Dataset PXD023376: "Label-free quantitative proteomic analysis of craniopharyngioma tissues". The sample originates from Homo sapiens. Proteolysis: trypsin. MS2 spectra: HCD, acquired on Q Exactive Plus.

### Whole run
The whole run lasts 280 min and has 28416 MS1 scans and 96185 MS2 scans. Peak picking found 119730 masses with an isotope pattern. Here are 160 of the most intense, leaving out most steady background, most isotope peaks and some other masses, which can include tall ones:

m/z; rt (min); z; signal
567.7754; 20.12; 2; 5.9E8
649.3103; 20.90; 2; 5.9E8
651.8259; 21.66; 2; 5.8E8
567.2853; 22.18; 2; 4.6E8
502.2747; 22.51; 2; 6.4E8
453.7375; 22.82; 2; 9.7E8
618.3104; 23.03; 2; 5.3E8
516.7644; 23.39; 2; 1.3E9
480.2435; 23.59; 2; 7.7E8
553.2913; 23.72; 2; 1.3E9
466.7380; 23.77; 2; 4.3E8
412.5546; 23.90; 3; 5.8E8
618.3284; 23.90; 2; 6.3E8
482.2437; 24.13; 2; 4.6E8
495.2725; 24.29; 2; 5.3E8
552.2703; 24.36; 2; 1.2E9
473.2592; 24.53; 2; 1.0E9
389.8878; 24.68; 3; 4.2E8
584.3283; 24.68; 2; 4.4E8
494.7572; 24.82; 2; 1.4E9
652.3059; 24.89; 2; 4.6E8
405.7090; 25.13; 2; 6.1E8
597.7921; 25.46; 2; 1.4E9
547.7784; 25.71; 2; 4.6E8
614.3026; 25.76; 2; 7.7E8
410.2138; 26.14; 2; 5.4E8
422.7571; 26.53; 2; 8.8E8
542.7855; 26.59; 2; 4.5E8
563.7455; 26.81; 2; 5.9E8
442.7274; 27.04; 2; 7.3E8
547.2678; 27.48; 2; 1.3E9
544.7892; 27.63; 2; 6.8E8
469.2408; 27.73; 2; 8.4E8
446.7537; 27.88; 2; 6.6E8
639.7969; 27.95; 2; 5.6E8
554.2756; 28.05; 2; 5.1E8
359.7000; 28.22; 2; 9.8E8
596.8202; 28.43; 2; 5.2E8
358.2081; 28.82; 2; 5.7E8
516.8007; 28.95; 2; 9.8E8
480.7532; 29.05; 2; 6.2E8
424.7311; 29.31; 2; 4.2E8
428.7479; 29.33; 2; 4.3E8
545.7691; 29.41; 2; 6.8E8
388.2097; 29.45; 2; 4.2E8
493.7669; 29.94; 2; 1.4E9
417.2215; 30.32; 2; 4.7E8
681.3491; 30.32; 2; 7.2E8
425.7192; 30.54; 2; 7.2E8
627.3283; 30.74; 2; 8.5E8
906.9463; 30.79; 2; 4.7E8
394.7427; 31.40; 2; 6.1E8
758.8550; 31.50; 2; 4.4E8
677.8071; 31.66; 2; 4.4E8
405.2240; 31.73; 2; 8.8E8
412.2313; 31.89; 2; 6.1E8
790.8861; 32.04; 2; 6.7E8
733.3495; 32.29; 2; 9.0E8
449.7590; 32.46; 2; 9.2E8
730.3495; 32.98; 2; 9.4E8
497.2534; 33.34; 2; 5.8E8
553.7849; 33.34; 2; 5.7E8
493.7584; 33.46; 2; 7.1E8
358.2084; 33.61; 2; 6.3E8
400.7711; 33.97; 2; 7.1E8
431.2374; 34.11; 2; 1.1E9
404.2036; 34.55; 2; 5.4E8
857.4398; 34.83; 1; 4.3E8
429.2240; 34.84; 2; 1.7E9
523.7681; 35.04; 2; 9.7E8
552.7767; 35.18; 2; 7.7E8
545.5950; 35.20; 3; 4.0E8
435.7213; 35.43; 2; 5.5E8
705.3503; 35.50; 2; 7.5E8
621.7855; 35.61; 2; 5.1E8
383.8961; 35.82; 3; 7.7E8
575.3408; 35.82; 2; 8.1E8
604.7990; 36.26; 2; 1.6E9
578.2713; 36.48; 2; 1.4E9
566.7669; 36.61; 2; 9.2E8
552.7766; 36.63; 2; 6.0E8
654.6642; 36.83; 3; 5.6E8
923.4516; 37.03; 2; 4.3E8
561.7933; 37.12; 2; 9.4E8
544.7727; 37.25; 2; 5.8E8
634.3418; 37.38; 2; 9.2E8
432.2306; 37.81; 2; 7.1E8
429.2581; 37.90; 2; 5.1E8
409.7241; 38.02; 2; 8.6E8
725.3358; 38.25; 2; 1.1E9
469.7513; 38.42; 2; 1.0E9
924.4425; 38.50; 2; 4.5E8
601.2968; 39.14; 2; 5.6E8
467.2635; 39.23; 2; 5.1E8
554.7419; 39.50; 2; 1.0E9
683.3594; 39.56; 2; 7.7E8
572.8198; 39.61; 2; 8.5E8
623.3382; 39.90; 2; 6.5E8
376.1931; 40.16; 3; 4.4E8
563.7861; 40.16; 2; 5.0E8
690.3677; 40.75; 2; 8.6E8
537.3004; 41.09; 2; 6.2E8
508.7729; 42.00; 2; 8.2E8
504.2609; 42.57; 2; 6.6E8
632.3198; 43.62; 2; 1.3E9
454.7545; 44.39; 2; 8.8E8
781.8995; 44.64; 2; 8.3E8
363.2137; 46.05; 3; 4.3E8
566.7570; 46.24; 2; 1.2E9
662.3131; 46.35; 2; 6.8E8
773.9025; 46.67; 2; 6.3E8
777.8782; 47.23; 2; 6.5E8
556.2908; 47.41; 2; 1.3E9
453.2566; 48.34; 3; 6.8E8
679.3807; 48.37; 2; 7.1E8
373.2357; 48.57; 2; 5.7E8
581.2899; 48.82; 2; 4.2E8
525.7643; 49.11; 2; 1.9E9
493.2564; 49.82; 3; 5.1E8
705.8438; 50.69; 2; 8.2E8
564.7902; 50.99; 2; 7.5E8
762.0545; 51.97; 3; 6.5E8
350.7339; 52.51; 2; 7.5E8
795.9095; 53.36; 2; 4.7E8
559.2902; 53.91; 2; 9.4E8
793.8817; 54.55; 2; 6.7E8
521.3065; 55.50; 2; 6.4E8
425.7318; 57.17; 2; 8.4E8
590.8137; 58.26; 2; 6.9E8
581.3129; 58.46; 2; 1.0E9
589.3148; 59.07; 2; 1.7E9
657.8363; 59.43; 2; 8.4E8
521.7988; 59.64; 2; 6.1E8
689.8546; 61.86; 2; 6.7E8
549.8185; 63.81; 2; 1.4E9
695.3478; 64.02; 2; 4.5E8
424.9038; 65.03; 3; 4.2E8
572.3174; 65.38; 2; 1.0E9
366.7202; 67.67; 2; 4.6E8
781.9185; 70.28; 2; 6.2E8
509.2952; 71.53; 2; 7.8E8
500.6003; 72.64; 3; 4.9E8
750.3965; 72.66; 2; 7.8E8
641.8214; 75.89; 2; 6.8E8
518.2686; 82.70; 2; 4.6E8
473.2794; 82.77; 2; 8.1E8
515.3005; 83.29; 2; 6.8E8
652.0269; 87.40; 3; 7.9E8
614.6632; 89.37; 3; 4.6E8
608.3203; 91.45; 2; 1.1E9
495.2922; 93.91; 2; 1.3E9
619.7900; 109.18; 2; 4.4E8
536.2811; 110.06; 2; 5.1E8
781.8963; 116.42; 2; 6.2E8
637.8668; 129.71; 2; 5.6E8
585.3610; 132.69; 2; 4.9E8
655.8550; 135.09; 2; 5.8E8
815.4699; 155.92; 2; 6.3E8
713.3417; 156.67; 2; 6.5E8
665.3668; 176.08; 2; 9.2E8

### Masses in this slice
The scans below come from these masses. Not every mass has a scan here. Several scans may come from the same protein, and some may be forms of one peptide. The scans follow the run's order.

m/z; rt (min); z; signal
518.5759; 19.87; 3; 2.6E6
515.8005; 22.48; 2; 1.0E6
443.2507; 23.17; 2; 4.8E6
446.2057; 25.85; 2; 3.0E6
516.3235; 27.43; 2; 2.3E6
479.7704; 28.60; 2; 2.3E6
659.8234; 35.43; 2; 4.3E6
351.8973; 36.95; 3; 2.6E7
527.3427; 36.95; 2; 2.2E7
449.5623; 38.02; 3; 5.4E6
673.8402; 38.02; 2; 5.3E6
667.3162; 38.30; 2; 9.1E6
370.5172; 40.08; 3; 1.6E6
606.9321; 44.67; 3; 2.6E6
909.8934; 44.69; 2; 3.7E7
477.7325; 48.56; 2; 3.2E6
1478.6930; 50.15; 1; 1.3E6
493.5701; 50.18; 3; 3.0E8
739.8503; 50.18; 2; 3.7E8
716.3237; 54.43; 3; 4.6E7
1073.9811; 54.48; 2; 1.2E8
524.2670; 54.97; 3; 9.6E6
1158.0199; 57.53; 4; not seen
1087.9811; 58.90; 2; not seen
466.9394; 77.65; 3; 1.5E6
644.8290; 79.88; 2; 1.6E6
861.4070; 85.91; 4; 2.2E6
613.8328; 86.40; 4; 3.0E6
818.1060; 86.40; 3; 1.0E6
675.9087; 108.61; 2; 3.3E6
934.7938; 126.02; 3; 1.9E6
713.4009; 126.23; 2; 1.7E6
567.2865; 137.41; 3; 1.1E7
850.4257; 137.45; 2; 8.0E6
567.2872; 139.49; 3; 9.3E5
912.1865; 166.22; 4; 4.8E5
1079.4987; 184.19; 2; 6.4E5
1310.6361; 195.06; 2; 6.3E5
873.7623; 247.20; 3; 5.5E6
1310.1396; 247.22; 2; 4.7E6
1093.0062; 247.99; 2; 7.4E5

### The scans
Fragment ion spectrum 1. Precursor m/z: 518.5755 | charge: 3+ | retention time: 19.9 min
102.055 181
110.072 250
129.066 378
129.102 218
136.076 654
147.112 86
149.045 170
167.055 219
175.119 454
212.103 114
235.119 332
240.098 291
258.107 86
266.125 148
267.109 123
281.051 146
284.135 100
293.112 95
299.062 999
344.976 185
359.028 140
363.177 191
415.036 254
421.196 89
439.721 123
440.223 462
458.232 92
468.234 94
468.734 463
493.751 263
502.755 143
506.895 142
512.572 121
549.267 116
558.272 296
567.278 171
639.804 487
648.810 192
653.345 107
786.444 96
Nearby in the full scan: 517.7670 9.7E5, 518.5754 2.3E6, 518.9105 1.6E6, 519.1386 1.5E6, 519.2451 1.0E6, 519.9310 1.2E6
Ranked matches:
* EQYEAMAERN[Deamidated]RR - 0.45
* EQYEAMAERNR[Deamidated]R - 0.10
* another sequence or form - 0.45
Same sequence; the site is what is uncertain.
Protein: Keratin, type I cytoskeletal 13 (KRT13, P13646) (or a close relative), if the peptide is right
Fragment ions under the best match: 175.119 (y1), 502.755 (y8 2+), 567.278 (y9 2+), 648.810 (y10 2+), 258.107 (b2), 458.232 (y7-H2O 2+), 493.751 (y8-H2O 2+), 558.272 (y9-H2O 2+), 639.804 (y10-H2O 2+), 240.098 (b2-H2O), 102.055 (a1), 512.572 (precursor-H2O 3+), 136.076 (immonium Y)

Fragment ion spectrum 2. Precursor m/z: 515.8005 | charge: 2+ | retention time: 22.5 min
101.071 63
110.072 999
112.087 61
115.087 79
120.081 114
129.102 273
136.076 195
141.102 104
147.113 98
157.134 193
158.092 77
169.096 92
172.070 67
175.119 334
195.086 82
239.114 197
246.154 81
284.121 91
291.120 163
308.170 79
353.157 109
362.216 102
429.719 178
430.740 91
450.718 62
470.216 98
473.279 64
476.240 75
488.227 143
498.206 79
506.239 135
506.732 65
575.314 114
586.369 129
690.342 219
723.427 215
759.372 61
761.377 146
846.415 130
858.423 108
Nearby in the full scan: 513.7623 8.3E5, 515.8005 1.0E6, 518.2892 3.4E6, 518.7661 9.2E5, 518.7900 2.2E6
Ranked matches:
* LGHHLQGLR - 0.99
Protein: Vacuolar protein sorting-associated protein 51 homolog (VPS51, Q9UID3)
Fragment ions: 175.119 (y1), 473.279 (y4), 586.369 (y5), 723.427 (y6), 362.216 (y6 2+), 430.740 (y7 2+), 308.170 (b3), 158.092 (y1-NH3), 101.071 (immonium Q), 110.072 (immonium H), 112.087 (immonium R-NH3)

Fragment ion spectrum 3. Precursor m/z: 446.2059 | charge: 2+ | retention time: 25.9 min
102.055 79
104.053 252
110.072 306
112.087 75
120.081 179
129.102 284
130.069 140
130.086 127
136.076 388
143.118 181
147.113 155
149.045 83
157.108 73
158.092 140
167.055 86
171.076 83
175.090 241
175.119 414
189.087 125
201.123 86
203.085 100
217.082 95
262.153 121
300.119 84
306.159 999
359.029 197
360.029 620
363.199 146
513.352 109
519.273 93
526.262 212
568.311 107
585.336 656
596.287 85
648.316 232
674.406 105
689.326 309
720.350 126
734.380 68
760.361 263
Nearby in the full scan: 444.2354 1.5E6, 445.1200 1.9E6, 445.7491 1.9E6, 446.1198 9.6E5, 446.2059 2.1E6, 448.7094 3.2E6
Ranked matches:
* MAYYTSR - 0.99
Protein: Collagen alpha-1(XVI) chain (COL16A1, Q07092)
Fragment ions: 175.119 (y1), 262.153 (y2), 363.199 (y3), 526.262 (y4), 689.326 (y5), 760.361 (y6), 203.085 (b2), 157.108 (y1-H2O), 158.092 (y1-NH3), 175.090 (a2), 104.053 (immonium M), 112.087 (immonium R-NH3), 136.076 (immonium Y)

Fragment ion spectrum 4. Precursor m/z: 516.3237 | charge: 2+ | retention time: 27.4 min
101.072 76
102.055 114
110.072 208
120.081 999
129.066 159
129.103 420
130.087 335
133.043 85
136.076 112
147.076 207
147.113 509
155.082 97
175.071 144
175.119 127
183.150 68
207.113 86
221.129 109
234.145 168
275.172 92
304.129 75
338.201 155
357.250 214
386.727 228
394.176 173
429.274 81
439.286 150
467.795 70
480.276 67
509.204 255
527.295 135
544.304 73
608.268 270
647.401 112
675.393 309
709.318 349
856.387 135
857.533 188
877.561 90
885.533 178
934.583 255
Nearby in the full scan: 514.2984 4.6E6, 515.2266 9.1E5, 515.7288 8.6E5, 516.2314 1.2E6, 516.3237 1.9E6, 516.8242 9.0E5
Ranked matches:
* PGPARPVPLK - 0.99
Protein: NADP-dependent malic enzyme, mitochondrial (ME3, Q16798)
Fragment ions: 147.113 (y1), 357.250 (y3), 877.561 (y8), 439.286 (y8 2+), 934.583 (y9), 467.795 (y9 2+), 155.082 (b2), 675.393 (b7), 338.201 (b7 2+), 386.727 (b8 2+), 885.533 (b9), 129.103 (y1-H2O), 130.087 (y1-NH3), 647.401 (a7), 857.533 (a9)

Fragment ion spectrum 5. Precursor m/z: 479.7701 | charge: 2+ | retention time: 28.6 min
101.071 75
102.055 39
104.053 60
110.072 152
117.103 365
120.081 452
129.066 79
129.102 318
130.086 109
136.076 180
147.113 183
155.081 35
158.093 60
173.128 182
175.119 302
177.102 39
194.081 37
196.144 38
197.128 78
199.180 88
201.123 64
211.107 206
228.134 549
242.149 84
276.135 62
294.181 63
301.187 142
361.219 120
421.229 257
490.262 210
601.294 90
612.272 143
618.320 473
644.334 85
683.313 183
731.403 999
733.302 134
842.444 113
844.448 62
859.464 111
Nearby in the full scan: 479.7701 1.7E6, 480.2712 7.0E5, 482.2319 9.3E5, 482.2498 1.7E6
Ranked matches:
* VQIQESVR - 0.99
Protein: Phosphoribosyl pyrophosphate synthase-associated protein 2 (PRPSAP2, O60256)
Fragment ions: 175.119 (y1), 361.219 (y3), 490.262 (y4), 618.320 (y5), 731.403 (y6), 859.464 (y7), 228.134 (b2), 158.093 (y1-NH3), 601.294 (y5-NH3), 842.444 (y7-NH3), 421.229 (y7-H2O 2+), 211.107 (b2-NH3), 242.149 (internal-QI), 101.071 (immonium Q), 102.055 (immonium E)

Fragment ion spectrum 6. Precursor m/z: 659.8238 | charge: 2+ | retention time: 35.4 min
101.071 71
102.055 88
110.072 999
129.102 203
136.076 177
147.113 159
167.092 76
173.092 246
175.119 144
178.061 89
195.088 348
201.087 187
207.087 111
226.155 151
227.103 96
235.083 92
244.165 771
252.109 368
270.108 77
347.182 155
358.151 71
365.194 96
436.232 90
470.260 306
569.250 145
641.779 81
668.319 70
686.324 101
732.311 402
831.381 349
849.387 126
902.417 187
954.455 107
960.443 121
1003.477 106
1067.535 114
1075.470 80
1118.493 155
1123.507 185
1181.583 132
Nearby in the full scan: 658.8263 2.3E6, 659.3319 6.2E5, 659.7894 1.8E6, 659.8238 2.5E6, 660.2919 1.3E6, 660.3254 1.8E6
Ranked matches:
* HNLASYYPEPK - 0.99
Protein: NADP-dependent malic enzyme, mitochondrial (ME3, Q16798)
Fragment ions: 147.113 (y1), 244.165 (y2), 470.260 (y4), 954.455 (y8), 1067.535 (y9), 1181.583 (y10), 252.109 (b2), 365.194 (b3), 436.232 (b4), 686.324 (b6), 849.387 (b7), 129.102 (y1-H2O), 226.155 (y2-H2O), 235.083 (b2-NH3), 347.182 (b3-H2O), 668.319 (b6-H2O), 831.381 (b7-H2O), 227.103 (internal-PE), 102.055 (immonium E), 110.072 (immonium H), 136.076 (immonium Y)
Further peaks fit a co-eluting peptide: AEDTAVYYC[Carbamidomethyl]AR, 2+, precursor 659.79. Ions: 175.119 (y1), 201.087 (b2), 569.250 (y4), 732.311 (y5), 902.417 (y7), 1118.493 (y9)

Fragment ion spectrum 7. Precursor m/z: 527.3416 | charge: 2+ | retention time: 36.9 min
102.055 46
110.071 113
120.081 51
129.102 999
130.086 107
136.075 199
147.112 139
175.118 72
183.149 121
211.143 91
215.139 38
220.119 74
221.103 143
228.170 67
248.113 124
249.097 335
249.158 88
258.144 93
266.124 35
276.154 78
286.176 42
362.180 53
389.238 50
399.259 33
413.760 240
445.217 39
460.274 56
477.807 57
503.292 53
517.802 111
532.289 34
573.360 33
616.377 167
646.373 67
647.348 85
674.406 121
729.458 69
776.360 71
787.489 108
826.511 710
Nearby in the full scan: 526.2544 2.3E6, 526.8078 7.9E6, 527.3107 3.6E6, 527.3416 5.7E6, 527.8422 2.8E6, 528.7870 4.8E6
Ranked matches:
* VKPLLQVTR - 0.99
Protein: Myosin-10 (MYH10, P35580) (or a close relative)
Fragment ions: 175.118 (y1), 503.292 (y4), 616.377 (y5), 729.458 (y6), 826.511 (y7), 413.760 (y7 2+), 477.807 (y8 2+), 228.170 (b2), 211.143 (b2-NH3)
Further peaks fit a co-eluting peptide: QHITLALEK, 2+, precursor 526.81. Ions: 147.112 (y1), 266.124 (b2), 276.154 (y2), 389.238 (y3), 460.274 (y4), 573.360 (y5), 674.406 (y6), 787.489 (y7)

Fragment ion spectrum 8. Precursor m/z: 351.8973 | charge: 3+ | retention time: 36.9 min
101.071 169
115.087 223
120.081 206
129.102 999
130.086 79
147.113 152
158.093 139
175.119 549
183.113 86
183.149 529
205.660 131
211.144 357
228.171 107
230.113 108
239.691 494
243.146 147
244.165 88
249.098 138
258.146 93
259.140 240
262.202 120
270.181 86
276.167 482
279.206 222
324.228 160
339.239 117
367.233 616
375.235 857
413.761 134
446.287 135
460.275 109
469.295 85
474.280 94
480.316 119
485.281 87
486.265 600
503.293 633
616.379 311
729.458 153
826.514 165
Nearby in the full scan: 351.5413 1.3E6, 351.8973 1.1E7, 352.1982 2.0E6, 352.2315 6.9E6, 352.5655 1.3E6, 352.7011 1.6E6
The same neutral mass as scan 7, in a different charge state and at about the same time. Shared peaks include scan 7's b2, y1, y4, y5, y6, y7 and y7 2+.
Ranked matches:
* VKPLLQVTR - 0.99
Protein: Myosin-10 (MYH10, P35580) (or a close relative)
Fragment ions: 175.119 (y1), 276.167 (y2), 375.235 (y3), 503.293 (y4), 616.379 (y5), 729.458 (y6), 826.514 (y7), 413.761 (y7 2+), 228.171 (b2), 158.093 (y1-NH3), 259.140 (y2-NH3), 485.281 (y4-H2O), 486.265 (y4-NH3), 243.146 (y4-H2O 2+), 469.295 (y8-NH3 2+), 211.144 (b2-NH3), 324.228 (internal-PLL), 339.239 (internal-KPL), 101.071 (immonium Q)

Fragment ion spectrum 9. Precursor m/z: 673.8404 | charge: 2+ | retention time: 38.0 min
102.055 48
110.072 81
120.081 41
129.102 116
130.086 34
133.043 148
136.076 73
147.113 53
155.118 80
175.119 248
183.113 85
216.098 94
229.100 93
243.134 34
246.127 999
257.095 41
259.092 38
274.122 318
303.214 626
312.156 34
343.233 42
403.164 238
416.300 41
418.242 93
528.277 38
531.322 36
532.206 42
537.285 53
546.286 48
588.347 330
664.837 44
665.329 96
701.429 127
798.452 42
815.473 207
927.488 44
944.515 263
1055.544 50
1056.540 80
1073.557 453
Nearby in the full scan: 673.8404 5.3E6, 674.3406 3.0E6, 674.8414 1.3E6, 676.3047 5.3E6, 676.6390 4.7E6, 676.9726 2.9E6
Ranked matches:
* C[Carbamidomethyl]LEENLGIDKR - 0.99
Protein: Excitatory amino acid transporter 2 (SLC1A2, P43004)
Fragment ions: 175.119 (y1), 303.214 (y2), 418.242 (y3), 531.322 (y4), 588.347 (y5), 701.429 (y6), 815.473 (y7), 944.515 (y8), 1073.557 (y9), 537.285 (y9 2+), 274.122 (b2), 403.164 (b3), 532.206 (b4), 798.452 (y7-NH3), 927.488 (y8-NH3), 1055.544 (y9-H2O), 1056.540 (y9-NH3), 528.277 (y9-H2O 2+), 133.043 (a1), 246.127 (a2), 664.837 (precursor-H2O 2+), 665.329 (precursor-NH3 2+), 243.134 (internal-LE), 259.092 (internal-EE), 102.055 (immonium E)

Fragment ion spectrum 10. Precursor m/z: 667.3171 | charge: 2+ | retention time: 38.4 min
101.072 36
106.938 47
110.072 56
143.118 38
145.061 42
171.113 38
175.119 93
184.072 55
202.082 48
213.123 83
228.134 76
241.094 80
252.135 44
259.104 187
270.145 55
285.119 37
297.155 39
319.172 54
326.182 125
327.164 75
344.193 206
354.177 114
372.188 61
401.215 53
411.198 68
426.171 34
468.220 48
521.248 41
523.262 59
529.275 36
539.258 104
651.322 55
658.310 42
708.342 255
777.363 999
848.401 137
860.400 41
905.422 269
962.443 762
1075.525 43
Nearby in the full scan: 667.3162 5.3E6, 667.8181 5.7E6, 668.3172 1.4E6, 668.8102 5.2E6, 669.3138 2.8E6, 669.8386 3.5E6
Ranked matches:
* NSGLGENETLSGR - 0.99
Protein: Stabilin-2 (STAB2, Q8WWQ8)
Fragment ions: 175.119 (y1), 319.172 (y3), 905.422 (y8), 962.443 (y9), 202.082 (b2), 259.104 (b3), 372.188 (b4), 184.072 (b2-H2O), 241.094 (b3-H2O), 354.177 (b4-H2O), 411.198 (b5-H2O), 344.193 (a4), 658.310 (precursor-H2O 2+), 143.118 (internal-GL-CO), 145.061 (internal-SG), 171.113 (internal-GL), 228.134 (internal-GLG)

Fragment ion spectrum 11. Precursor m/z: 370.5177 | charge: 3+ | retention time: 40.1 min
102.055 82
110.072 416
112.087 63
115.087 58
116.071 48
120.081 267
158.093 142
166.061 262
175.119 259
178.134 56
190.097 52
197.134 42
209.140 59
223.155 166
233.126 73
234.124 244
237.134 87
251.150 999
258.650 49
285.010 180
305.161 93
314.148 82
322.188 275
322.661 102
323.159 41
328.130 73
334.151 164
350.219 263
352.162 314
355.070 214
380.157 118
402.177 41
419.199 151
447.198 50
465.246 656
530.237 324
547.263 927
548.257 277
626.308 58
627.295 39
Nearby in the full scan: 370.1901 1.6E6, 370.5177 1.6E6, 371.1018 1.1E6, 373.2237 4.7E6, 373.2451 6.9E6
Ranked matches:
* LHVDPEN[Ammonia-loss]FR - 0.75
* another sequence or form - 0.25
Protein: Hemoglobin subunit beta (HBB, P68871) (or a close relative), if the peptide is right
Fragment ions: 175.119 (y1), 322.188 (y2), 251.150 (b2), 350.219 (b3), 465.246 (b4), 233.126 (b4 2+), 158.093 (y1-NH3), 305.161 (y2-NH3), 402.177 (y3-NH3), 530.237 (y4-H2O), 627.295 (y5-H2O), 314.148 (y5-H2O 2+), 223.155 (a2), 209.140 (internal-HV-CO), 237.134 (internal-HV), 352.162 (internal-HVD), 102.055 (immonium E), 110.072 (immonium H), 112.087 (immonium R-NH3), 120.081 (immonium F)

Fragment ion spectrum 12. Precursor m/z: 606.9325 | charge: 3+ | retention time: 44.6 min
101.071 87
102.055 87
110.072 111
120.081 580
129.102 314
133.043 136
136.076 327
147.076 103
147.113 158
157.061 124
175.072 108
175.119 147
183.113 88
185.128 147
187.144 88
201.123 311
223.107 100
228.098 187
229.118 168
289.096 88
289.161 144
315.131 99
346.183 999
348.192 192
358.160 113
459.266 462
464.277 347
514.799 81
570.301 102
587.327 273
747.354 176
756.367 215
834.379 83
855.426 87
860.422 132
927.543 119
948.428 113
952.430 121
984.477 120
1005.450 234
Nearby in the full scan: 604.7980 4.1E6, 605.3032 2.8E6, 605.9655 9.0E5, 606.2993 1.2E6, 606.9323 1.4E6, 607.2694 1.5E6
Ranked matches:
* SSASYGGGFGGGSC[Carbamidomethyl]QLGGGR - 0.99
Protein: Keratin, type I cytoskeletal 13 (KRT13, P13646) (or a close relative)
Fragment ions: 175.119 (y1), 289.161 (y3), 346.183 (y4), 459.266 (y5), 587.327 (y6), 747.354 (y7), 834.379 (y8), 948.428 (y10), 1005.450 (y11), 175.072 (b2), 570.301 (y6-NH3), 157.061 (b2-H2O), 228.098 (b3-H2O), 315.131 (b4-H2O), 147.076 (a2), 289.096 (internal-C[Carbamidomethyl]Q), 101.071 (immonium Q), 120.081 (immonium F), 133.043 (immonium C(cam)), 136.076 (immonium Y)

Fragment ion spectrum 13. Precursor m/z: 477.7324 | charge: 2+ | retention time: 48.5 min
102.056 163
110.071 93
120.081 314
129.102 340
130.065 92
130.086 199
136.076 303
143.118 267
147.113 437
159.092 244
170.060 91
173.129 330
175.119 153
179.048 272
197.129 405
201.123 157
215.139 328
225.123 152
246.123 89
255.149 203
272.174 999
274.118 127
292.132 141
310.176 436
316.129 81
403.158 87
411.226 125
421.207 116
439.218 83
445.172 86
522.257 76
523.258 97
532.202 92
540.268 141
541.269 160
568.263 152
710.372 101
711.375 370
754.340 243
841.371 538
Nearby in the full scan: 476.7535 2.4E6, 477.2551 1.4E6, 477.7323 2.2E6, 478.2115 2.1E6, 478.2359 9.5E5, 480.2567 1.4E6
Ranked matches:
* ISWEEYK - 0.99
Protein: Reticulocalbin-1 (RCN1, Q15293)
Fragment ions: 147.113 (y1), 310.176 (y2), 439.218 (y3), 568.263 (y4), 754.340 (y5), 841.371 (y6), 201.123 (b2), 129.102 (y1-H2O), 130.086 (y1-NH3), 421.207 (y3-H2O), 173.129 (a2), 403.158 (internal-SWE), 445.172 (internal-WEE), 532.202 (internal-SWEE), 102.056 (immonium E), 136.076 (immonium Y), 159.092 (immonium W)

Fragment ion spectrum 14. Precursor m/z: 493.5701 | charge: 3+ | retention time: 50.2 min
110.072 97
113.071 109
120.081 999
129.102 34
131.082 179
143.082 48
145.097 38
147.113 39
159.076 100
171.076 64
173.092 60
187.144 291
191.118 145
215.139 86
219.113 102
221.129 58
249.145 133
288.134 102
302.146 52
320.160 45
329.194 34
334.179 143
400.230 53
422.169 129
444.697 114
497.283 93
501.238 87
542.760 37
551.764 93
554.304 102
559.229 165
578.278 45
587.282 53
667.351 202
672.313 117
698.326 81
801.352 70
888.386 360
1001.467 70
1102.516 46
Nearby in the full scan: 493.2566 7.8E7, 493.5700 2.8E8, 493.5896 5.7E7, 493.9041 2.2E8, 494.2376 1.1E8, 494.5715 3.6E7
Ranked matches:
* GTFATLSELHC[Carbamidomethyl]DK - 0.99
Protein: Hemoglobin subunit beta (HBB, P68871) (or a close relative)
Fragment ions: 147.113 (y1), 422.169 (y3), 559.229 (y4), 672.313 (y5), 801.352 (y6), 888.386 (y7), 444.697 (y7 2+), 1001.467 (y8), 501.238 (y8 2+), 1102.516 (y9), 551.764 (y9 2+), 587.282 (y10 2+), 159.076 (b2), 129.102 (y1-H2O), 542.760 (y9-H2O 2+), 578.278 (y10-H2O 2+), 288.134 (b3-H2O), 131.082 (a2), 145.097 (internal-AT-CO), 173.092 (internal-AT), 187.144 (internal-TL-CO), 191.118 (internal-FA-CO), 215.139 (internal-TL), 219.113 (internal-FA), 320.160 (internal-TFA), 110.072 (immonium H), 120.081 (immonium F)

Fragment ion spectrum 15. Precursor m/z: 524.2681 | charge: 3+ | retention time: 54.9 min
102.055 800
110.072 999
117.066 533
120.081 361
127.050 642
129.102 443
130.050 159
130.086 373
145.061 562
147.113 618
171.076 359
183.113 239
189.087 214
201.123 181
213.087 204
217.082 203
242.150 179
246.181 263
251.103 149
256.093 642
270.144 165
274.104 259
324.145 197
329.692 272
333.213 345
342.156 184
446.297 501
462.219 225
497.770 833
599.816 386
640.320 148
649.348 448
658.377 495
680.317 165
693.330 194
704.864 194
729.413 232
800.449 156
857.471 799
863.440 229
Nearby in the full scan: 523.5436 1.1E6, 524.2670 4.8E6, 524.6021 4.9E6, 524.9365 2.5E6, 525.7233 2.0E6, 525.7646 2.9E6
Ranked matches:
* GSEVGFHGAAPDISVK - 0.99
Protein: Neuroblast differentiation-associated protein AHNAK (AHNAK, Q09666)
Fragment ions: 147.113 (y1), 246.181 (y2), 333.213 (y3), 446.297 (y4), 658.377 (y6), 329.692 (y6 2+), 729.413 (y7), 800.449 (y8), 857.471 (y9), 497.770 (y10 2+), 599.816 (y12 2+), 649.348 (y13 2+), 145.061 (b2), 274.104 (b3), 129.102 (y1-H2O), 130.086 (y1-NH3), 704.864 (y14-H2O 2+), 127.050 (b2-H2O), 256.093 (b3-H2O), 117.066 (a2), 183.113 (internal-IS-H2O), 189.087 (internal-SE-CO), 201.123 (internal-IS), 213.087 (internal-PD), 217.082 (internal-SE), 342.156 (internal-GFH), 102.055 (immonium E), 110.072 (immonium H), 120.081 (immonium F)

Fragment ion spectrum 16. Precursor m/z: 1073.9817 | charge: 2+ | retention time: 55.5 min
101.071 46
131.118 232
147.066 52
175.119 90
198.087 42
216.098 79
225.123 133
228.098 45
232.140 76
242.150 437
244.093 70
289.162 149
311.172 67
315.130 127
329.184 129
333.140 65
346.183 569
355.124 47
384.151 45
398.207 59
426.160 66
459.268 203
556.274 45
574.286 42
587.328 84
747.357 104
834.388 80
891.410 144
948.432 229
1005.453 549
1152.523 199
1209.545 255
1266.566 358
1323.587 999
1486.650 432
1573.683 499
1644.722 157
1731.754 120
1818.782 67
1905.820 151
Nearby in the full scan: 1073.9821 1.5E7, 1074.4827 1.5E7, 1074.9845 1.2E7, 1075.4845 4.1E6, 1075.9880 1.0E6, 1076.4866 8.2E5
Relative to scan 12, this peptide measures about 328.17 Da heavier. The peaks in common include scan 12's y3, y4, y5, y6, y7, y8, y10 and y11.
Ranked matches:
* LQSSSASYGGGFGGGSC[Carbamidomethyl]QLGGGR - 0.99
Protein: Keratin, type I cytoskeletal 13 (KRT13, P13646) (or a close relative)
Fragment ions: 175.119 (y1), 232.140 (y2), 289.162 (y3), 346.183 (y4), 459.268 (y5), 587.328 (y6), 747.357 (y7), 834.388 (y8), 891.410 (y9), 948.432 (y10), 1005.453 (y11), 1152.523 (y12), 1209.545 (y13), 1266.566 (y14), 1323.587 (y15), 1486.650 (y16), 1573.683 (y17), 1644.722 (y18), 1731.754 (y19), 1818.782 (y20), 1905.820 (y21), 242.150 (b2), 329.184 (b3), 574.286 (b6), 225.123 (b2-NH3), 311.172 (b3-H2O), 398.207 (b4-H2O), 556.274 (b6-H2O), 198.087 (internal-QS-H2O), 216.098 (internal-QS), 333.140 (internal-SSSA), 101.071 (immonium Q)

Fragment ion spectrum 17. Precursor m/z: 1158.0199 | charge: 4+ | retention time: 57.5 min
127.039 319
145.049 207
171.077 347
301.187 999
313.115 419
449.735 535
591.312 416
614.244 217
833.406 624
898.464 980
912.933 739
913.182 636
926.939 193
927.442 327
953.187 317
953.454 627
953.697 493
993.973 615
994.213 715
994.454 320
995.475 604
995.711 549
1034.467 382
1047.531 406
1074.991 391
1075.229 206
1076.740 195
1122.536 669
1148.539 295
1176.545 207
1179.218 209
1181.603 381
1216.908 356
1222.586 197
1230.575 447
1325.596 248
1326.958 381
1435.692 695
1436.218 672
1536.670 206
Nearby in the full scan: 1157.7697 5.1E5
Ranked matches: none found

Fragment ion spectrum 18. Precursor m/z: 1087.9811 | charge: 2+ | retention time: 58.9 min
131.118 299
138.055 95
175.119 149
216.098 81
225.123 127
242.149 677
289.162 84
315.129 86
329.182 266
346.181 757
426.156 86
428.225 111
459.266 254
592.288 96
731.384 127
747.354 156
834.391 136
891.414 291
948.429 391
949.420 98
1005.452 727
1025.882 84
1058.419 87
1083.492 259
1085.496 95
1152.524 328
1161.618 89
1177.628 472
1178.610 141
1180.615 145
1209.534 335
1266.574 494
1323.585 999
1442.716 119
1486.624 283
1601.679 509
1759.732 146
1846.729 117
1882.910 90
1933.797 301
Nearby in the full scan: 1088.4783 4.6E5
Against scan 16, the neutral mass is about 28.00 Da heavier. Recurring here: that scan's y9, y10, y11, y12, y13, y14, y15 and y16. Shifted by that mass: that scan's y17 to 1601.679, y19 to 1759.732, y21 to 1933.797.
Ranked matches:
* LQSSSAS[Formyl]YGGGFGGGSC[Carbamidomethyl]QLGGGR - 0.90
Protein: Keratin, type I cytoskeletal 13 (KRT13, P13646) (or a close relative)
Fragment ions: 175.119 (y1), 289.162 (y3), 346.181 (y4), 459.266 (y5), 747.354 (y7), 834.391 (y8), 891.414 (y9), 948.429 (y10), 1005.452 (y11), 1152.524 (y12), 1209.534 (y13), 1266.574 (y14), 1323.585 (y15), 1486.624 (y16), 1601.679 (y17), 1759.732 (y19), 1933.797 (y21), 242.149 (b2), 329.182 (b3), 225.123 (b2-NH3), 216.098 (internal-QS)

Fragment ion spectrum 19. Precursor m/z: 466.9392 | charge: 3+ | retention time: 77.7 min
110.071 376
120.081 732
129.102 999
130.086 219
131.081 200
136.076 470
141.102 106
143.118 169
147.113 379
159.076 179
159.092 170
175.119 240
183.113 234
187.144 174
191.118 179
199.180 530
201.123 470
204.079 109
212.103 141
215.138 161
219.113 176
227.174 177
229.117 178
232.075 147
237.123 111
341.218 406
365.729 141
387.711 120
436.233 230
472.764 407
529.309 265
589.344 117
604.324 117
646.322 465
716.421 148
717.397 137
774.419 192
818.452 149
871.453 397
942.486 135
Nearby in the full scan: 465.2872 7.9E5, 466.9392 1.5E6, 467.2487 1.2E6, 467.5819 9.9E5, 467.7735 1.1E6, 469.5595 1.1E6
Ranked matches:
* EVLLGLKPC[Carbamidomethyl]EIK - 0.99
Protein: Rho guanine nucleotide exchange factor 12 (ARHGEF12, Q9NZN5)
Fragment ions: 147.113 (y1), 646.322 (y5), 774.419 (y6), 387.711 (y6 2+), 472.764 (y8 2+), 529.309 (y9 2+), 229.117 (b2), 129.102 (y1-H2O), 130.086 (y1-NH3), 201.123 (a2)

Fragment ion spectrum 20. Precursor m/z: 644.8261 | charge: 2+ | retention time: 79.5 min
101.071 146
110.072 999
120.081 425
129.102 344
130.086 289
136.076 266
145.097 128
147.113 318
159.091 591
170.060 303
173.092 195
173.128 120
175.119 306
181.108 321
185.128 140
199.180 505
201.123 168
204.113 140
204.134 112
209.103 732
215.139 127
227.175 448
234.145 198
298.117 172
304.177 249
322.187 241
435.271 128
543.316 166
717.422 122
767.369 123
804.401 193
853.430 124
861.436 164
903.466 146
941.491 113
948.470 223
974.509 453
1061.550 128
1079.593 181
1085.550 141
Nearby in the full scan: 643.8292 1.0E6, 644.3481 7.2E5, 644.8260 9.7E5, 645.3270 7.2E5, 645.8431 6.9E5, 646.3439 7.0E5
Ranked matches:
* WQAVLQDC[Carbamidomethyl]IR - 0.90
Protein: Protein Niban 2 (NIBAN2, Q96TA1)
Fragment ions: 175.119 (y1), 804.401 (y6), 903.466 (y7), 974.509 (y8), 1085.550 (y9-NH3), 298.117 (b2-NH3), 101.071 (immonium Q), 159.091 (immonium W)
Further peaks fit a co-eluting peptide: HALIIYDDLSK, 2+, precursor 644.35. Ions: 147.113 (y1), 209.103 (b2), 234.145 (y2), 322.187 (b3), 435.271 (b4), 853.430 (y7), 1079.593 (y9)

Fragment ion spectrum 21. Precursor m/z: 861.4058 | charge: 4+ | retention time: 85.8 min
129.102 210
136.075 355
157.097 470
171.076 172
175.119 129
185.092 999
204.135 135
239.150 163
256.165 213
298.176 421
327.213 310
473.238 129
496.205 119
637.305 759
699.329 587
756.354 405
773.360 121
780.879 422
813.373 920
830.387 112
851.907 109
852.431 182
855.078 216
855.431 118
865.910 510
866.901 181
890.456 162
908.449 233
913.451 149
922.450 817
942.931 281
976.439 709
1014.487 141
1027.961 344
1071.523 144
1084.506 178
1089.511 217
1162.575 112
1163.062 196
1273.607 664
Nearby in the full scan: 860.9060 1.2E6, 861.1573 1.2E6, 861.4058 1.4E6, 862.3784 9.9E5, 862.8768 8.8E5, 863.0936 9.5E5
Ranked matches: no peptide assigned

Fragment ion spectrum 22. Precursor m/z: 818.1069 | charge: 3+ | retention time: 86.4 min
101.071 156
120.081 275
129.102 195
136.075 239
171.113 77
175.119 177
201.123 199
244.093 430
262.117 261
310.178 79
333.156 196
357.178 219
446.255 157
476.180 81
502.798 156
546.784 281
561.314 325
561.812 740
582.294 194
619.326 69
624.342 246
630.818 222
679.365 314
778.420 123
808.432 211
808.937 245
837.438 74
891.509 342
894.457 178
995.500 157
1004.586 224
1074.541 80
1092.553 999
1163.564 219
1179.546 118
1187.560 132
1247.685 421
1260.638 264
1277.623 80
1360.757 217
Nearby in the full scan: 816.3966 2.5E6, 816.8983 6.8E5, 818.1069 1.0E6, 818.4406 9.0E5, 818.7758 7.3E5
Ranked matches:
* RPGPAGELLLQDIPTGSAPAAQHR - 0.90
Protein: Receptor-type tyrosine-protein phosphatase-like N (PTPRN, Q16849)
Fragment ions: 175.119 (y1), 679.365 (y6), 837.438 (y8), 894.457 (y9), 995.500 (y10), 1092.553 (y11), 546.784 (y11 2+), 778.420 (b8), 891.509 (b9), 446.255 (b9 2+), 1004.586 (b10), 502.798 (b10 2+), 1247.685 (b12), 624.342 (b12 2+), 1360.757 (b13), 1074.541 (y11-H2O), 244.093 (internal-QD), 357.178 (internal-LQD), 101.071 (immonium Q)

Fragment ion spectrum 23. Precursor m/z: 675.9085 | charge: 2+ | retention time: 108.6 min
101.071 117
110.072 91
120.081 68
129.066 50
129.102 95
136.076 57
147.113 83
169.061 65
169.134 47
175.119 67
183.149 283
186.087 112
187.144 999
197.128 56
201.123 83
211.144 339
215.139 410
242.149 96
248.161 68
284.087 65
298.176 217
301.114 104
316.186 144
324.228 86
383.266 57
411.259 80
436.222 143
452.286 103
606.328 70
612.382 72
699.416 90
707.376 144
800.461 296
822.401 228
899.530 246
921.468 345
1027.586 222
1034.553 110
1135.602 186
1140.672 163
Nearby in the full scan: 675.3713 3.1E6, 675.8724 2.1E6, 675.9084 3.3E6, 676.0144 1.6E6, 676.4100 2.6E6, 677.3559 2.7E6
Ranked matches:
* PLLQVTSPVLQR - 0.99
Protein: Receptor-type tyrosine-protein phosphatase-like N (PTPRN, Q16849)
Fragment ions: 175.119 (y1), 612.382 (y5), 699.416 (y6), 800.461 (y7), 899.530 (y8), 1027.586 (y9), 1140.672 (y10), 211.144 (b2), 324.228 (b3), 452.286 (b4), 183.149 (a2), 101.071 (immonium Q)

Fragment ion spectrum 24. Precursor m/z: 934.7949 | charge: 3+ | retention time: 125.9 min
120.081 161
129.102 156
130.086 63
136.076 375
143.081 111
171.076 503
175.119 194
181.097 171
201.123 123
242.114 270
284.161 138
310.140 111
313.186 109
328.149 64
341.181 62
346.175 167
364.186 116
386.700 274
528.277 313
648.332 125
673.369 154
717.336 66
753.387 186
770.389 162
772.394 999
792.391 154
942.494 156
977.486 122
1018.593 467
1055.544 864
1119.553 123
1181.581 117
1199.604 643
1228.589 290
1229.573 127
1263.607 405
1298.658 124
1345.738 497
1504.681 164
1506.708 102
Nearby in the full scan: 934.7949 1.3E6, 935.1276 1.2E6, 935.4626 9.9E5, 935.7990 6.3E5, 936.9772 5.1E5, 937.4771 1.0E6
Ranked matches:
* GSP[Oxidation]GPP[Oxidation]GPIGPP[Oxidation]GFP[Oxidation]GAVGSP[Oxidation]GLP[Oxidation]GLQGER - 0.25
* another sequence or form - 0.75
Protein: Collagen alpha-1(XVI) chain (COL16A1, Q07092), if the peptide is right
Fragment ions: 175.119 (y1), 181.097 (y3 2+), 772.394 (y7), 386.700 (y7 2+), 942.494 (y9), 1055.544 (y10), 528.277 (y10 2+), 1199.604 (y12), 1298.658 (y13), 770.389 (y16 2+), 977.486 (y20 2+), 792.391 (b9), 1263.607 (b14), 1504.681 (b17), 1181.581 (y12-H2O), 143.081 (internal-P[Oxidation]G-CO), 171.076 (internal-P[Oxidation]G), 242.114 (internal-P[Oxidation]GA), 284.161 (internal-P[Oxidation]GL), 341.181 (internal-P[Oxidation]GAV), 120.081 (immonium F)

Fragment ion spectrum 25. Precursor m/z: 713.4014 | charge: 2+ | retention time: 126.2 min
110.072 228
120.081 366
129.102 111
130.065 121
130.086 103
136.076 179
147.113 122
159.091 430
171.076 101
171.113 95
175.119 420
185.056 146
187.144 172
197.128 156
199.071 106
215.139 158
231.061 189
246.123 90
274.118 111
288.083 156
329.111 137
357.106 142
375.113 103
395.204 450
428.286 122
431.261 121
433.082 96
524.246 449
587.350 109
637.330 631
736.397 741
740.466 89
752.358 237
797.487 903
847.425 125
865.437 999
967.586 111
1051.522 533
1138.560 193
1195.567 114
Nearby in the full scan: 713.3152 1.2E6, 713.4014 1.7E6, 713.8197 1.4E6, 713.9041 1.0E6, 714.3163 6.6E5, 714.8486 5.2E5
Ranked matches:
* LTEDGLPLGVNLGK - 0.90
Protein: Dihydroorotate dehydrogenase (quinone), mitochondrial (DHODH, Q02127)
Fragment ions: 147.113 (y1), 431.261 (y4), 587.350 (y6), 797.487 (y8), 967.586 (y10), 215.139 (b2), 129.102 (y1-H2O), 130.086 (y1-NH3), 197.128 (b2-H2O), 187.144 (a2)
Further peaks fit a co-eluting peptide: DDGSWEVIEGYR, 2+, precursor 713.32. Ions: 175.119 (y1), 231.061 (b2), 288.083 (b3), 375.113 (b4), 395.204 (y3), 524.246 (y4), 637.330 (y5), 736.397 (y6), 865.437 (y7), 1051.522 (y8), 1195.567 (y10)

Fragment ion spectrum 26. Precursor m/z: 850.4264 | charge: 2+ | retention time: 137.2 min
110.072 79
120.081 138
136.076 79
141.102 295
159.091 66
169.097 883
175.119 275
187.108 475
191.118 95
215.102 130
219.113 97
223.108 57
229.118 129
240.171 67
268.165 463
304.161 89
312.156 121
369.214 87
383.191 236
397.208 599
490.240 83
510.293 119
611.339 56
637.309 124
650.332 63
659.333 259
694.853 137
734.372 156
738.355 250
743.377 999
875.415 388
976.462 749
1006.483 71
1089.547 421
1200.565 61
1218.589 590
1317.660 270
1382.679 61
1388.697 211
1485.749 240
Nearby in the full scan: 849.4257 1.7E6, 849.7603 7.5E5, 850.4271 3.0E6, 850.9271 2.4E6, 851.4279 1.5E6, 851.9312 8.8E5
Ranked matches:
* DVPAVEITHTFWER - 0.99
Protein: Amine oxidase [flavin-containing] A (MAOA, P21397)
Fragment ions: 175.119 (y1), 304.161 (y2), 490.240 (y3), 637.309 (y4), 738.355 (y5), 875.415 (y6), 976.462 (y7), 1089.547 (y8), 1218.589 (y9), 1317.660 (y10), 659.333 (y10 2+), 1388.697 (y11), 694.853 (y11 2+), 1485.749 (y12), 743.377 (y12 2+), 215.102 (b2), 312.156 (b3), 383.191 (b4), 650.332 (y10-H2O 2+), 734.372 (y12-H2O 2+), 187.108 (a2), 141.102 (internal-PA-CO), 169.097 (internal-PA), 229.118 (internal-VE), 268.165 (internal-VPA), 397.208 (internal-PAVE), 510.293 (internal-PAVEI), 611.339 (internal-PAVEIT), 110.072 (immonium H), 120.081 (immonium F), 159.091 (immonium W)

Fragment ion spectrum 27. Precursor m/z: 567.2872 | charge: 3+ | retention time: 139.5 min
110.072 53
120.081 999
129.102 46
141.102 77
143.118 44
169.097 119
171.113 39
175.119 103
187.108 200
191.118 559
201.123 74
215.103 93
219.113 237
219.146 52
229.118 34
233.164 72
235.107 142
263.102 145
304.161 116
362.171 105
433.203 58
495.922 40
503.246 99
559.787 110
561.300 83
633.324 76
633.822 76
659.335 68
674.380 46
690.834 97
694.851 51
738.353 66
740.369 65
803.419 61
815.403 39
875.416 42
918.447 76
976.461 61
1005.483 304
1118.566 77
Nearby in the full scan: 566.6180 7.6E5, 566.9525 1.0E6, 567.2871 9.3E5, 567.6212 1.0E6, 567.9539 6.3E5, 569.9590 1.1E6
Same neutral mass as scan 26, in a different charge state, but 2 min later. The peaks in common include scan 26's b2, y1, y2, y5, y6, y7, y10 2+ and y11 2+.
Ranked matches:
* DVPAVEITHTFWER - 0.99
Protein: Amine oxidase [flavin-containing] A (MAOA, P21397)
Fragment ions: 175.119 (y1), 304.161 (y2), 738.353 (y5), 875.416 (y6), 976.461 (y7), 659.335 (y10 2+), 694.851 (y11 2+), 495.922 (y12 3+), 215.103 (b2), 187.108 (a2), 110.072 (immonium H), 120.081 (immonium F)

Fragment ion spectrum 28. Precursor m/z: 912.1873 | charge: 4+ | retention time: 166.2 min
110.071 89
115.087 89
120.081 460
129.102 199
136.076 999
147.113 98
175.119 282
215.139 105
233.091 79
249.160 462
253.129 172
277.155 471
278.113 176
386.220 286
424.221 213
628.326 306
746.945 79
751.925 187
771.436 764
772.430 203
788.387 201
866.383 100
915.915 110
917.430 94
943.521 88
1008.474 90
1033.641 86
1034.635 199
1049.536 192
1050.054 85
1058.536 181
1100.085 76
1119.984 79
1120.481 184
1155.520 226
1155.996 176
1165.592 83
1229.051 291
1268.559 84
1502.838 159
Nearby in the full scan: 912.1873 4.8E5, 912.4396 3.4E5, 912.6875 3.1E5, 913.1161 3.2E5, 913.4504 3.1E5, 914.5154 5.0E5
Ranked matches:
* KNHEEEMKEFSN[Deamidated]QVVGQVNVEMDATPGIDLTR - 0.55
* KN[Deamidated]HEEEMKEFSNQVVGQVNVEMDATPGIDLTR - 0.15
* KNHEEEMKEFSNQ[Deamidated]VVGQVNVEMDATPGIDLTR - 0.10
* another sequence or form - 0.20
Same sequence; the site is what is uncertain.
Protein: Keratin, type I cytoskeletal 13 (KRT13, P13646) (or a close relative)
Fragment ions under the best match: 175.119 (y1), 771.436 (y7), 386.220 (y7 2+), 943.521 (y9), 1058.536 (y10), 1155.520 (b9), 866.383 (b14 2+), 915.915 (b15 2+), 1008.474 (b17 2+), 1229.051 (b21 2+), 110.071 (immonium H), 120.081 (immonium F)

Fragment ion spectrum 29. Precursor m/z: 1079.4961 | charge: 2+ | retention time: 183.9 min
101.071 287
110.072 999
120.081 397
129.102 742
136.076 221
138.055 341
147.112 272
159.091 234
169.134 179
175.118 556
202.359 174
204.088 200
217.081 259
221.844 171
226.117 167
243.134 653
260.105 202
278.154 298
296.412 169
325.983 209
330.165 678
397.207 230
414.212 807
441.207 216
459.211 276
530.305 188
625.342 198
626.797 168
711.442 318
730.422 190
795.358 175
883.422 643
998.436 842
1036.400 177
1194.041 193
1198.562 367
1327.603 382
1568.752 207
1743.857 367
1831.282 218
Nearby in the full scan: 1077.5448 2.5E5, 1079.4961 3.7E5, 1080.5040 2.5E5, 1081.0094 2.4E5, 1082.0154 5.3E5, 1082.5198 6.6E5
Ranked matches:
* TDLEMQIESLN[Deamidated]EELAYMK - 0.99
Protein: Keratin, type I cytoskeletal 13 (KRT13, P13646) (or a close relative)
Fragment ions: 147.112 (y1), 278.154 (y2), 625.342 (y5), 883.422 (y7), 998.436 (y8), 1198.562 (y10), 1327.603 (y11), 1568.752 (y13), 217.081 (b2), 330.165 (b3), 459.211 (b4), 129.102 (y1-H2O), 101.071 (immonium Q), 136.076 (immonium Y)

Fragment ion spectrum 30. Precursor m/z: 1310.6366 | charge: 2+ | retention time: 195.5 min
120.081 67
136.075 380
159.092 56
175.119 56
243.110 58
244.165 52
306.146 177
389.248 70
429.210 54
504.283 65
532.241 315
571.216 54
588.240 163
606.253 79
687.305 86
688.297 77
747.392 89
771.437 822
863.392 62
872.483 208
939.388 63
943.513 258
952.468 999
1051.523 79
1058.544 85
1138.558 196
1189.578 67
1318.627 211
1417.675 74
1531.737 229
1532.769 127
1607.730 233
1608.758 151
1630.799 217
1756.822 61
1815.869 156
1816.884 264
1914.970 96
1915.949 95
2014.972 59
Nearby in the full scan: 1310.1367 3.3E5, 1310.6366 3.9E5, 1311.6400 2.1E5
Ranked matches:
* EFSNQVVGQVNVEMDATPGIDLTR picked at isotope +1 - 0.80
* EFSNQVVGQ[Deamidated]VNVEMDATPGIDLTR - 0.05
Deamidation and a 13C precursor both add about 1 Da.
Protein: Keratin, type I cytoskeletal 13 (KRT13, P13646) (or a close relative)
Fragment ions under the best match: 175.119 (y1), 389.248 (y3), 504.283 (y4), 771.437 (y7), 872.483 (y8), 943.513 (y9), 1058.544 (y10), 1189.578 (y11), 1318.627 (y12), 1417.675 (y13), 1531.737 (y14), 1630.799 (y15), 1815.869 (y17), 1914.970 (y18), 606.253 (b5), 588.240 (b5-H2O), 687.305 (b6-H2O), 688.297 (b6-NH3), 243.110 (internal-NQ), 429.210 (internal-SNQV), 120.081 (immonium F), 1816.884 (y17 M+1)

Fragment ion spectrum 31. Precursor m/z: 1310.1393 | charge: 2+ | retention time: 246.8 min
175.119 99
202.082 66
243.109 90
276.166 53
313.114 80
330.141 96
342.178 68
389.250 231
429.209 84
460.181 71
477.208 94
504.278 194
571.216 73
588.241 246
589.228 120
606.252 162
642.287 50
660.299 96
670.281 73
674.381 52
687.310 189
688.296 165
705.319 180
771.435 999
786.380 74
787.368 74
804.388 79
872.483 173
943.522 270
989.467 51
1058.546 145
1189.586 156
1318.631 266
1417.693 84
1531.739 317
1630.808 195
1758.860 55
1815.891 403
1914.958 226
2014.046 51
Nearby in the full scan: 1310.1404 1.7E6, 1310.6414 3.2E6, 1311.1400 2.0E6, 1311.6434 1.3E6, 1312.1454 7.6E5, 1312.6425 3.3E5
Ranked matches:
* EFSNQVVGQVNVEMDATPGIDLTR - 0.99
Protein: Keratin, type I cytoskeletal 13 (KRT13, P13646) (or a close relative)
Fragment ions: 175.119 (y1), 276.166 (y2), 389.250 (y3), 504.278 (y4), 674.381 (y6), 771.435 (y7), 872.483 (y8), 943.522 (y9), 1058.546 (y10), 1189.586 (y11), 1318.631 (y12), 1417.693 (y13), 1531.739 (y14), 1630.808 (y15), 1758.860 (y16), 1815.891 (y17), 1914.958 (y18), 606.252 (b5), 705.319 (b6), 804.388 (b7), 989.467 (b9), 460.181 (b4-H2O), 588.241 (b5-H2O), 589.228 (b5-NH3), 687.310 (b6-H2O), 688.296 (b6-NH3), 786.380 (b7-H2O), 787.368 (b7-NH3), 202.082 (internal-SN), 243.109 (internal-NQ), 330.141 (internal-SNQ), 342.178 (internal-NQV), 429.209 (internal-SNQV), 477.208 (internal-FSNQ)

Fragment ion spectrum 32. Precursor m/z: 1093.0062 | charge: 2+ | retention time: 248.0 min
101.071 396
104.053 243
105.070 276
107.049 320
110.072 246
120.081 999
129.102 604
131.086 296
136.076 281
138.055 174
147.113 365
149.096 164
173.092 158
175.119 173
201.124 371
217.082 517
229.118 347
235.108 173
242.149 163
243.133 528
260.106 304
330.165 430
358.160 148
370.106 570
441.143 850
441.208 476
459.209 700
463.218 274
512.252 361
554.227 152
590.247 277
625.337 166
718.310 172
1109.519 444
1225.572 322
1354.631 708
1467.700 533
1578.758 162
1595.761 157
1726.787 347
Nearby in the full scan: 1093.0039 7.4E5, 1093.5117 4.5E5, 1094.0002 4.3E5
Against scan 29, the neutral mass is about 27.02 Da heavier. Recurring here: that scan's b2, b3, b4, y1 and y5. Shifted by that mass: scan 29's y10 to 1225.572, y11 to 1354.631, y13 to 1595.761.
Ranked matches:
* TDLEMQIES[Formyl]LNEELAYMK - 0.85
* another sequence or form - 0.15
Protein: Keratin, type I cytoskeletal 13 (KRT13, P13646) (or a close relative)
Fragment ions: 147.113 (y1), 512.252 (y4), 625.337 (y5), 1225.572 (y10), 1354.631 (y11), 1467.700 (y12), 1595.761 (y13), 1726.787 (y14), 217.082 (b2), 330.165 (b3), 459.209 (b4), 590.247 (b5), 718.310 (b6), 129.102 (y1-H2O), 201.124 (internal-DL-CO), 229.118 (internal-DL), 235.108 (internal-AY), 242.149 (internal-QI), 243.133 (internal-LE), 260.106 (internal-MQ), 358.160 (internal-DLE), 101.071 (immonium Q), 104.053 (immonium M), 136.076 (immonium Y)

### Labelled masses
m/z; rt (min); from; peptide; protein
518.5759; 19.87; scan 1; EQYEAMAERN[Deamidated]RR (only a guess); KRT13 (or a close relative), if the peptide is right
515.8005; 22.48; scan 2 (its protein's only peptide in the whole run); LGHHLQGLR; VPS51 (rests on one peptide)
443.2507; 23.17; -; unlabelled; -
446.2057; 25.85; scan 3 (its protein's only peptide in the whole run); MAYYTSR; COL16A1 (rests on one peptide)
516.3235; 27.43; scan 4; PGPARPVPLK; ME3
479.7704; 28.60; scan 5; VQIQESVR; PRPSAP2
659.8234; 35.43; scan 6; HNLASYYPEPK; ME3
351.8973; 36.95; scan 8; VKPLLQVTR; MYH10 (or a close relative)
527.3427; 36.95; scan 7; VKPLLQVTR; MYH10 (or a close relative)
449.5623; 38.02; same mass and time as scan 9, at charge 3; C[Carbamidomethyl]LEENLGIDKR; SLC1A2
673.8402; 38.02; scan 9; C[Carbamidomethyl]LEENLGIDKR; SLC1A2
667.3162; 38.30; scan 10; NSGLGENETLSGR; STAB2
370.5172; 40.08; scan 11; LHVDPEN[Ammonia-loss]FR (uncertain); HBB (or a close relative), if the peptide is right
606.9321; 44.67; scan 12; SSASYGGGFGGGSC[Carbamidomethyl]QLGGGR; KRT13 (or a close relative)
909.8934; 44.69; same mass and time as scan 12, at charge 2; SSASYGGGFGGGSC[Carbamidomethyl]QLGGGR; KRT13 (or a close relative)
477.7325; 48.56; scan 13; ISWEEYK; RCN1
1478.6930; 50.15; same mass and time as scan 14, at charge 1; GTFATLSELHC[Carbamidomethyl]DK; HBB (or a close relative)
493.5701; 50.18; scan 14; GTFATLSELHC[Carbamidomethyl]DK; HBB (or a close relative)
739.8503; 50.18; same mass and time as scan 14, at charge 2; GTFATLSELHC[Carbamidomethyl]DK; HBB (or a close relative)
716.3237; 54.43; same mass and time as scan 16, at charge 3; LQSSSASYGGGFGGGSC[Carbamidomethyl]QLGGGR; KRT13 (or a close relative)
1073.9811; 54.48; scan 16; LQSSSASYGGGFGGGSC[Carbamidomethyl]QLGGGR; KRT13 (or a close relative)
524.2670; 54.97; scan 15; GSEVGFHGAAPDISVK; AHNAK
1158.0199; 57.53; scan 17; unlabelled; -
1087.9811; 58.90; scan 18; LQSSSAS[Formyl]YGGGFGGGSC[Carbamidomethyl]QLGGGR; KRT13 (or a close relative)
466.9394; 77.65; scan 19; EVLLGLKPC[Carbamidomethyl]EIK; ARHGEF12
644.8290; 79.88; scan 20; WQAVLQDC[Carbamidomethyl]IR; NIBAN2
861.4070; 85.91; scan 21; unlabelled; -
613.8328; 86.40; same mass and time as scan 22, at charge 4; RPGPAGELLLQDIPTGSAPAAQHR; PTPRN
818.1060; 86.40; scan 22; RPGPAGELLLQDIPTGSAPAAQHR; PTPRN
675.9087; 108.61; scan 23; PLLQVTSPVLQR; PTPRN
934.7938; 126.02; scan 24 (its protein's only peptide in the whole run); GSP[Oxidation]GPP[Oxidation]GPIGPP[Oxidation]GFP[Oxidation]GAVGSP[Oxidation]GLP[Oxidation]GLQGER (only a guess); COL16A1, if the peptide is right (rests on one peptide)
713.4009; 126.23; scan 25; LTEDGLPLGVNLGK; DHODH
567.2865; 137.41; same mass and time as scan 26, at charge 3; DVPAVEITHTFWER; MAOA
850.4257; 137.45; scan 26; DVPAVEITHTFWER; MAOA
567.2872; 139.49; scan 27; DVPAVEITHTFWER; MAOA
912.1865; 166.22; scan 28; KNHEEEMKEFSN[Deamidated]QVVGQVNVEMDATPGIDLTR (site uncertain); KRT13 (or a close relative)
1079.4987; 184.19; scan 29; TDLEMQIESLN[Deamidated]EELAYMK; KRT13 (or a close relative)
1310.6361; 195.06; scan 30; EFSNQVVGQVNVEMDATPGIDLTR picked at isotope +1 (uncertain); KRT13 (or a close relative)
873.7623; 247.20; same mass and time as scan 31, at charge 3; EFSNQVVGQVNVEMDATPGIDLTR; KRT13 (or a close relative)
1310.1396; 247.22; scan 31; EFSNQVVGQVNVEMDATPGIDLTR; KRT13 (or a close relative)
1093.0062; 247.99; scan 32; TDLEMQIES[Formyl]LNEELAYMK; KRT13 (or a close relative)

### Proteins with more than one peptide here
- Scans 4 and 6: 2 peptides of NADP-dependent malic enzyme, mitochondrial (ME3, Q16798). These scans cover residues 38-47 and 559-569 of its 604 residues.
- Scans 12, 16, 18, 28, 29, 30, 31 and 32: 5 peptides of Keratin, type I cytoskeletal 13 (KRT13, P13646). These scans cover residues 5-27 and 223-272 of its 458 residues. 1 of the peptides could also come from a close relative. Scan 1 may belong here too.
- Scans 22 and 23: 2 peptides of Receptor-type tyrosine-protein phosphatase-like N (PTPRN, Q16849). These scans cover residues 71-82 and 133-156 of its 979 residues.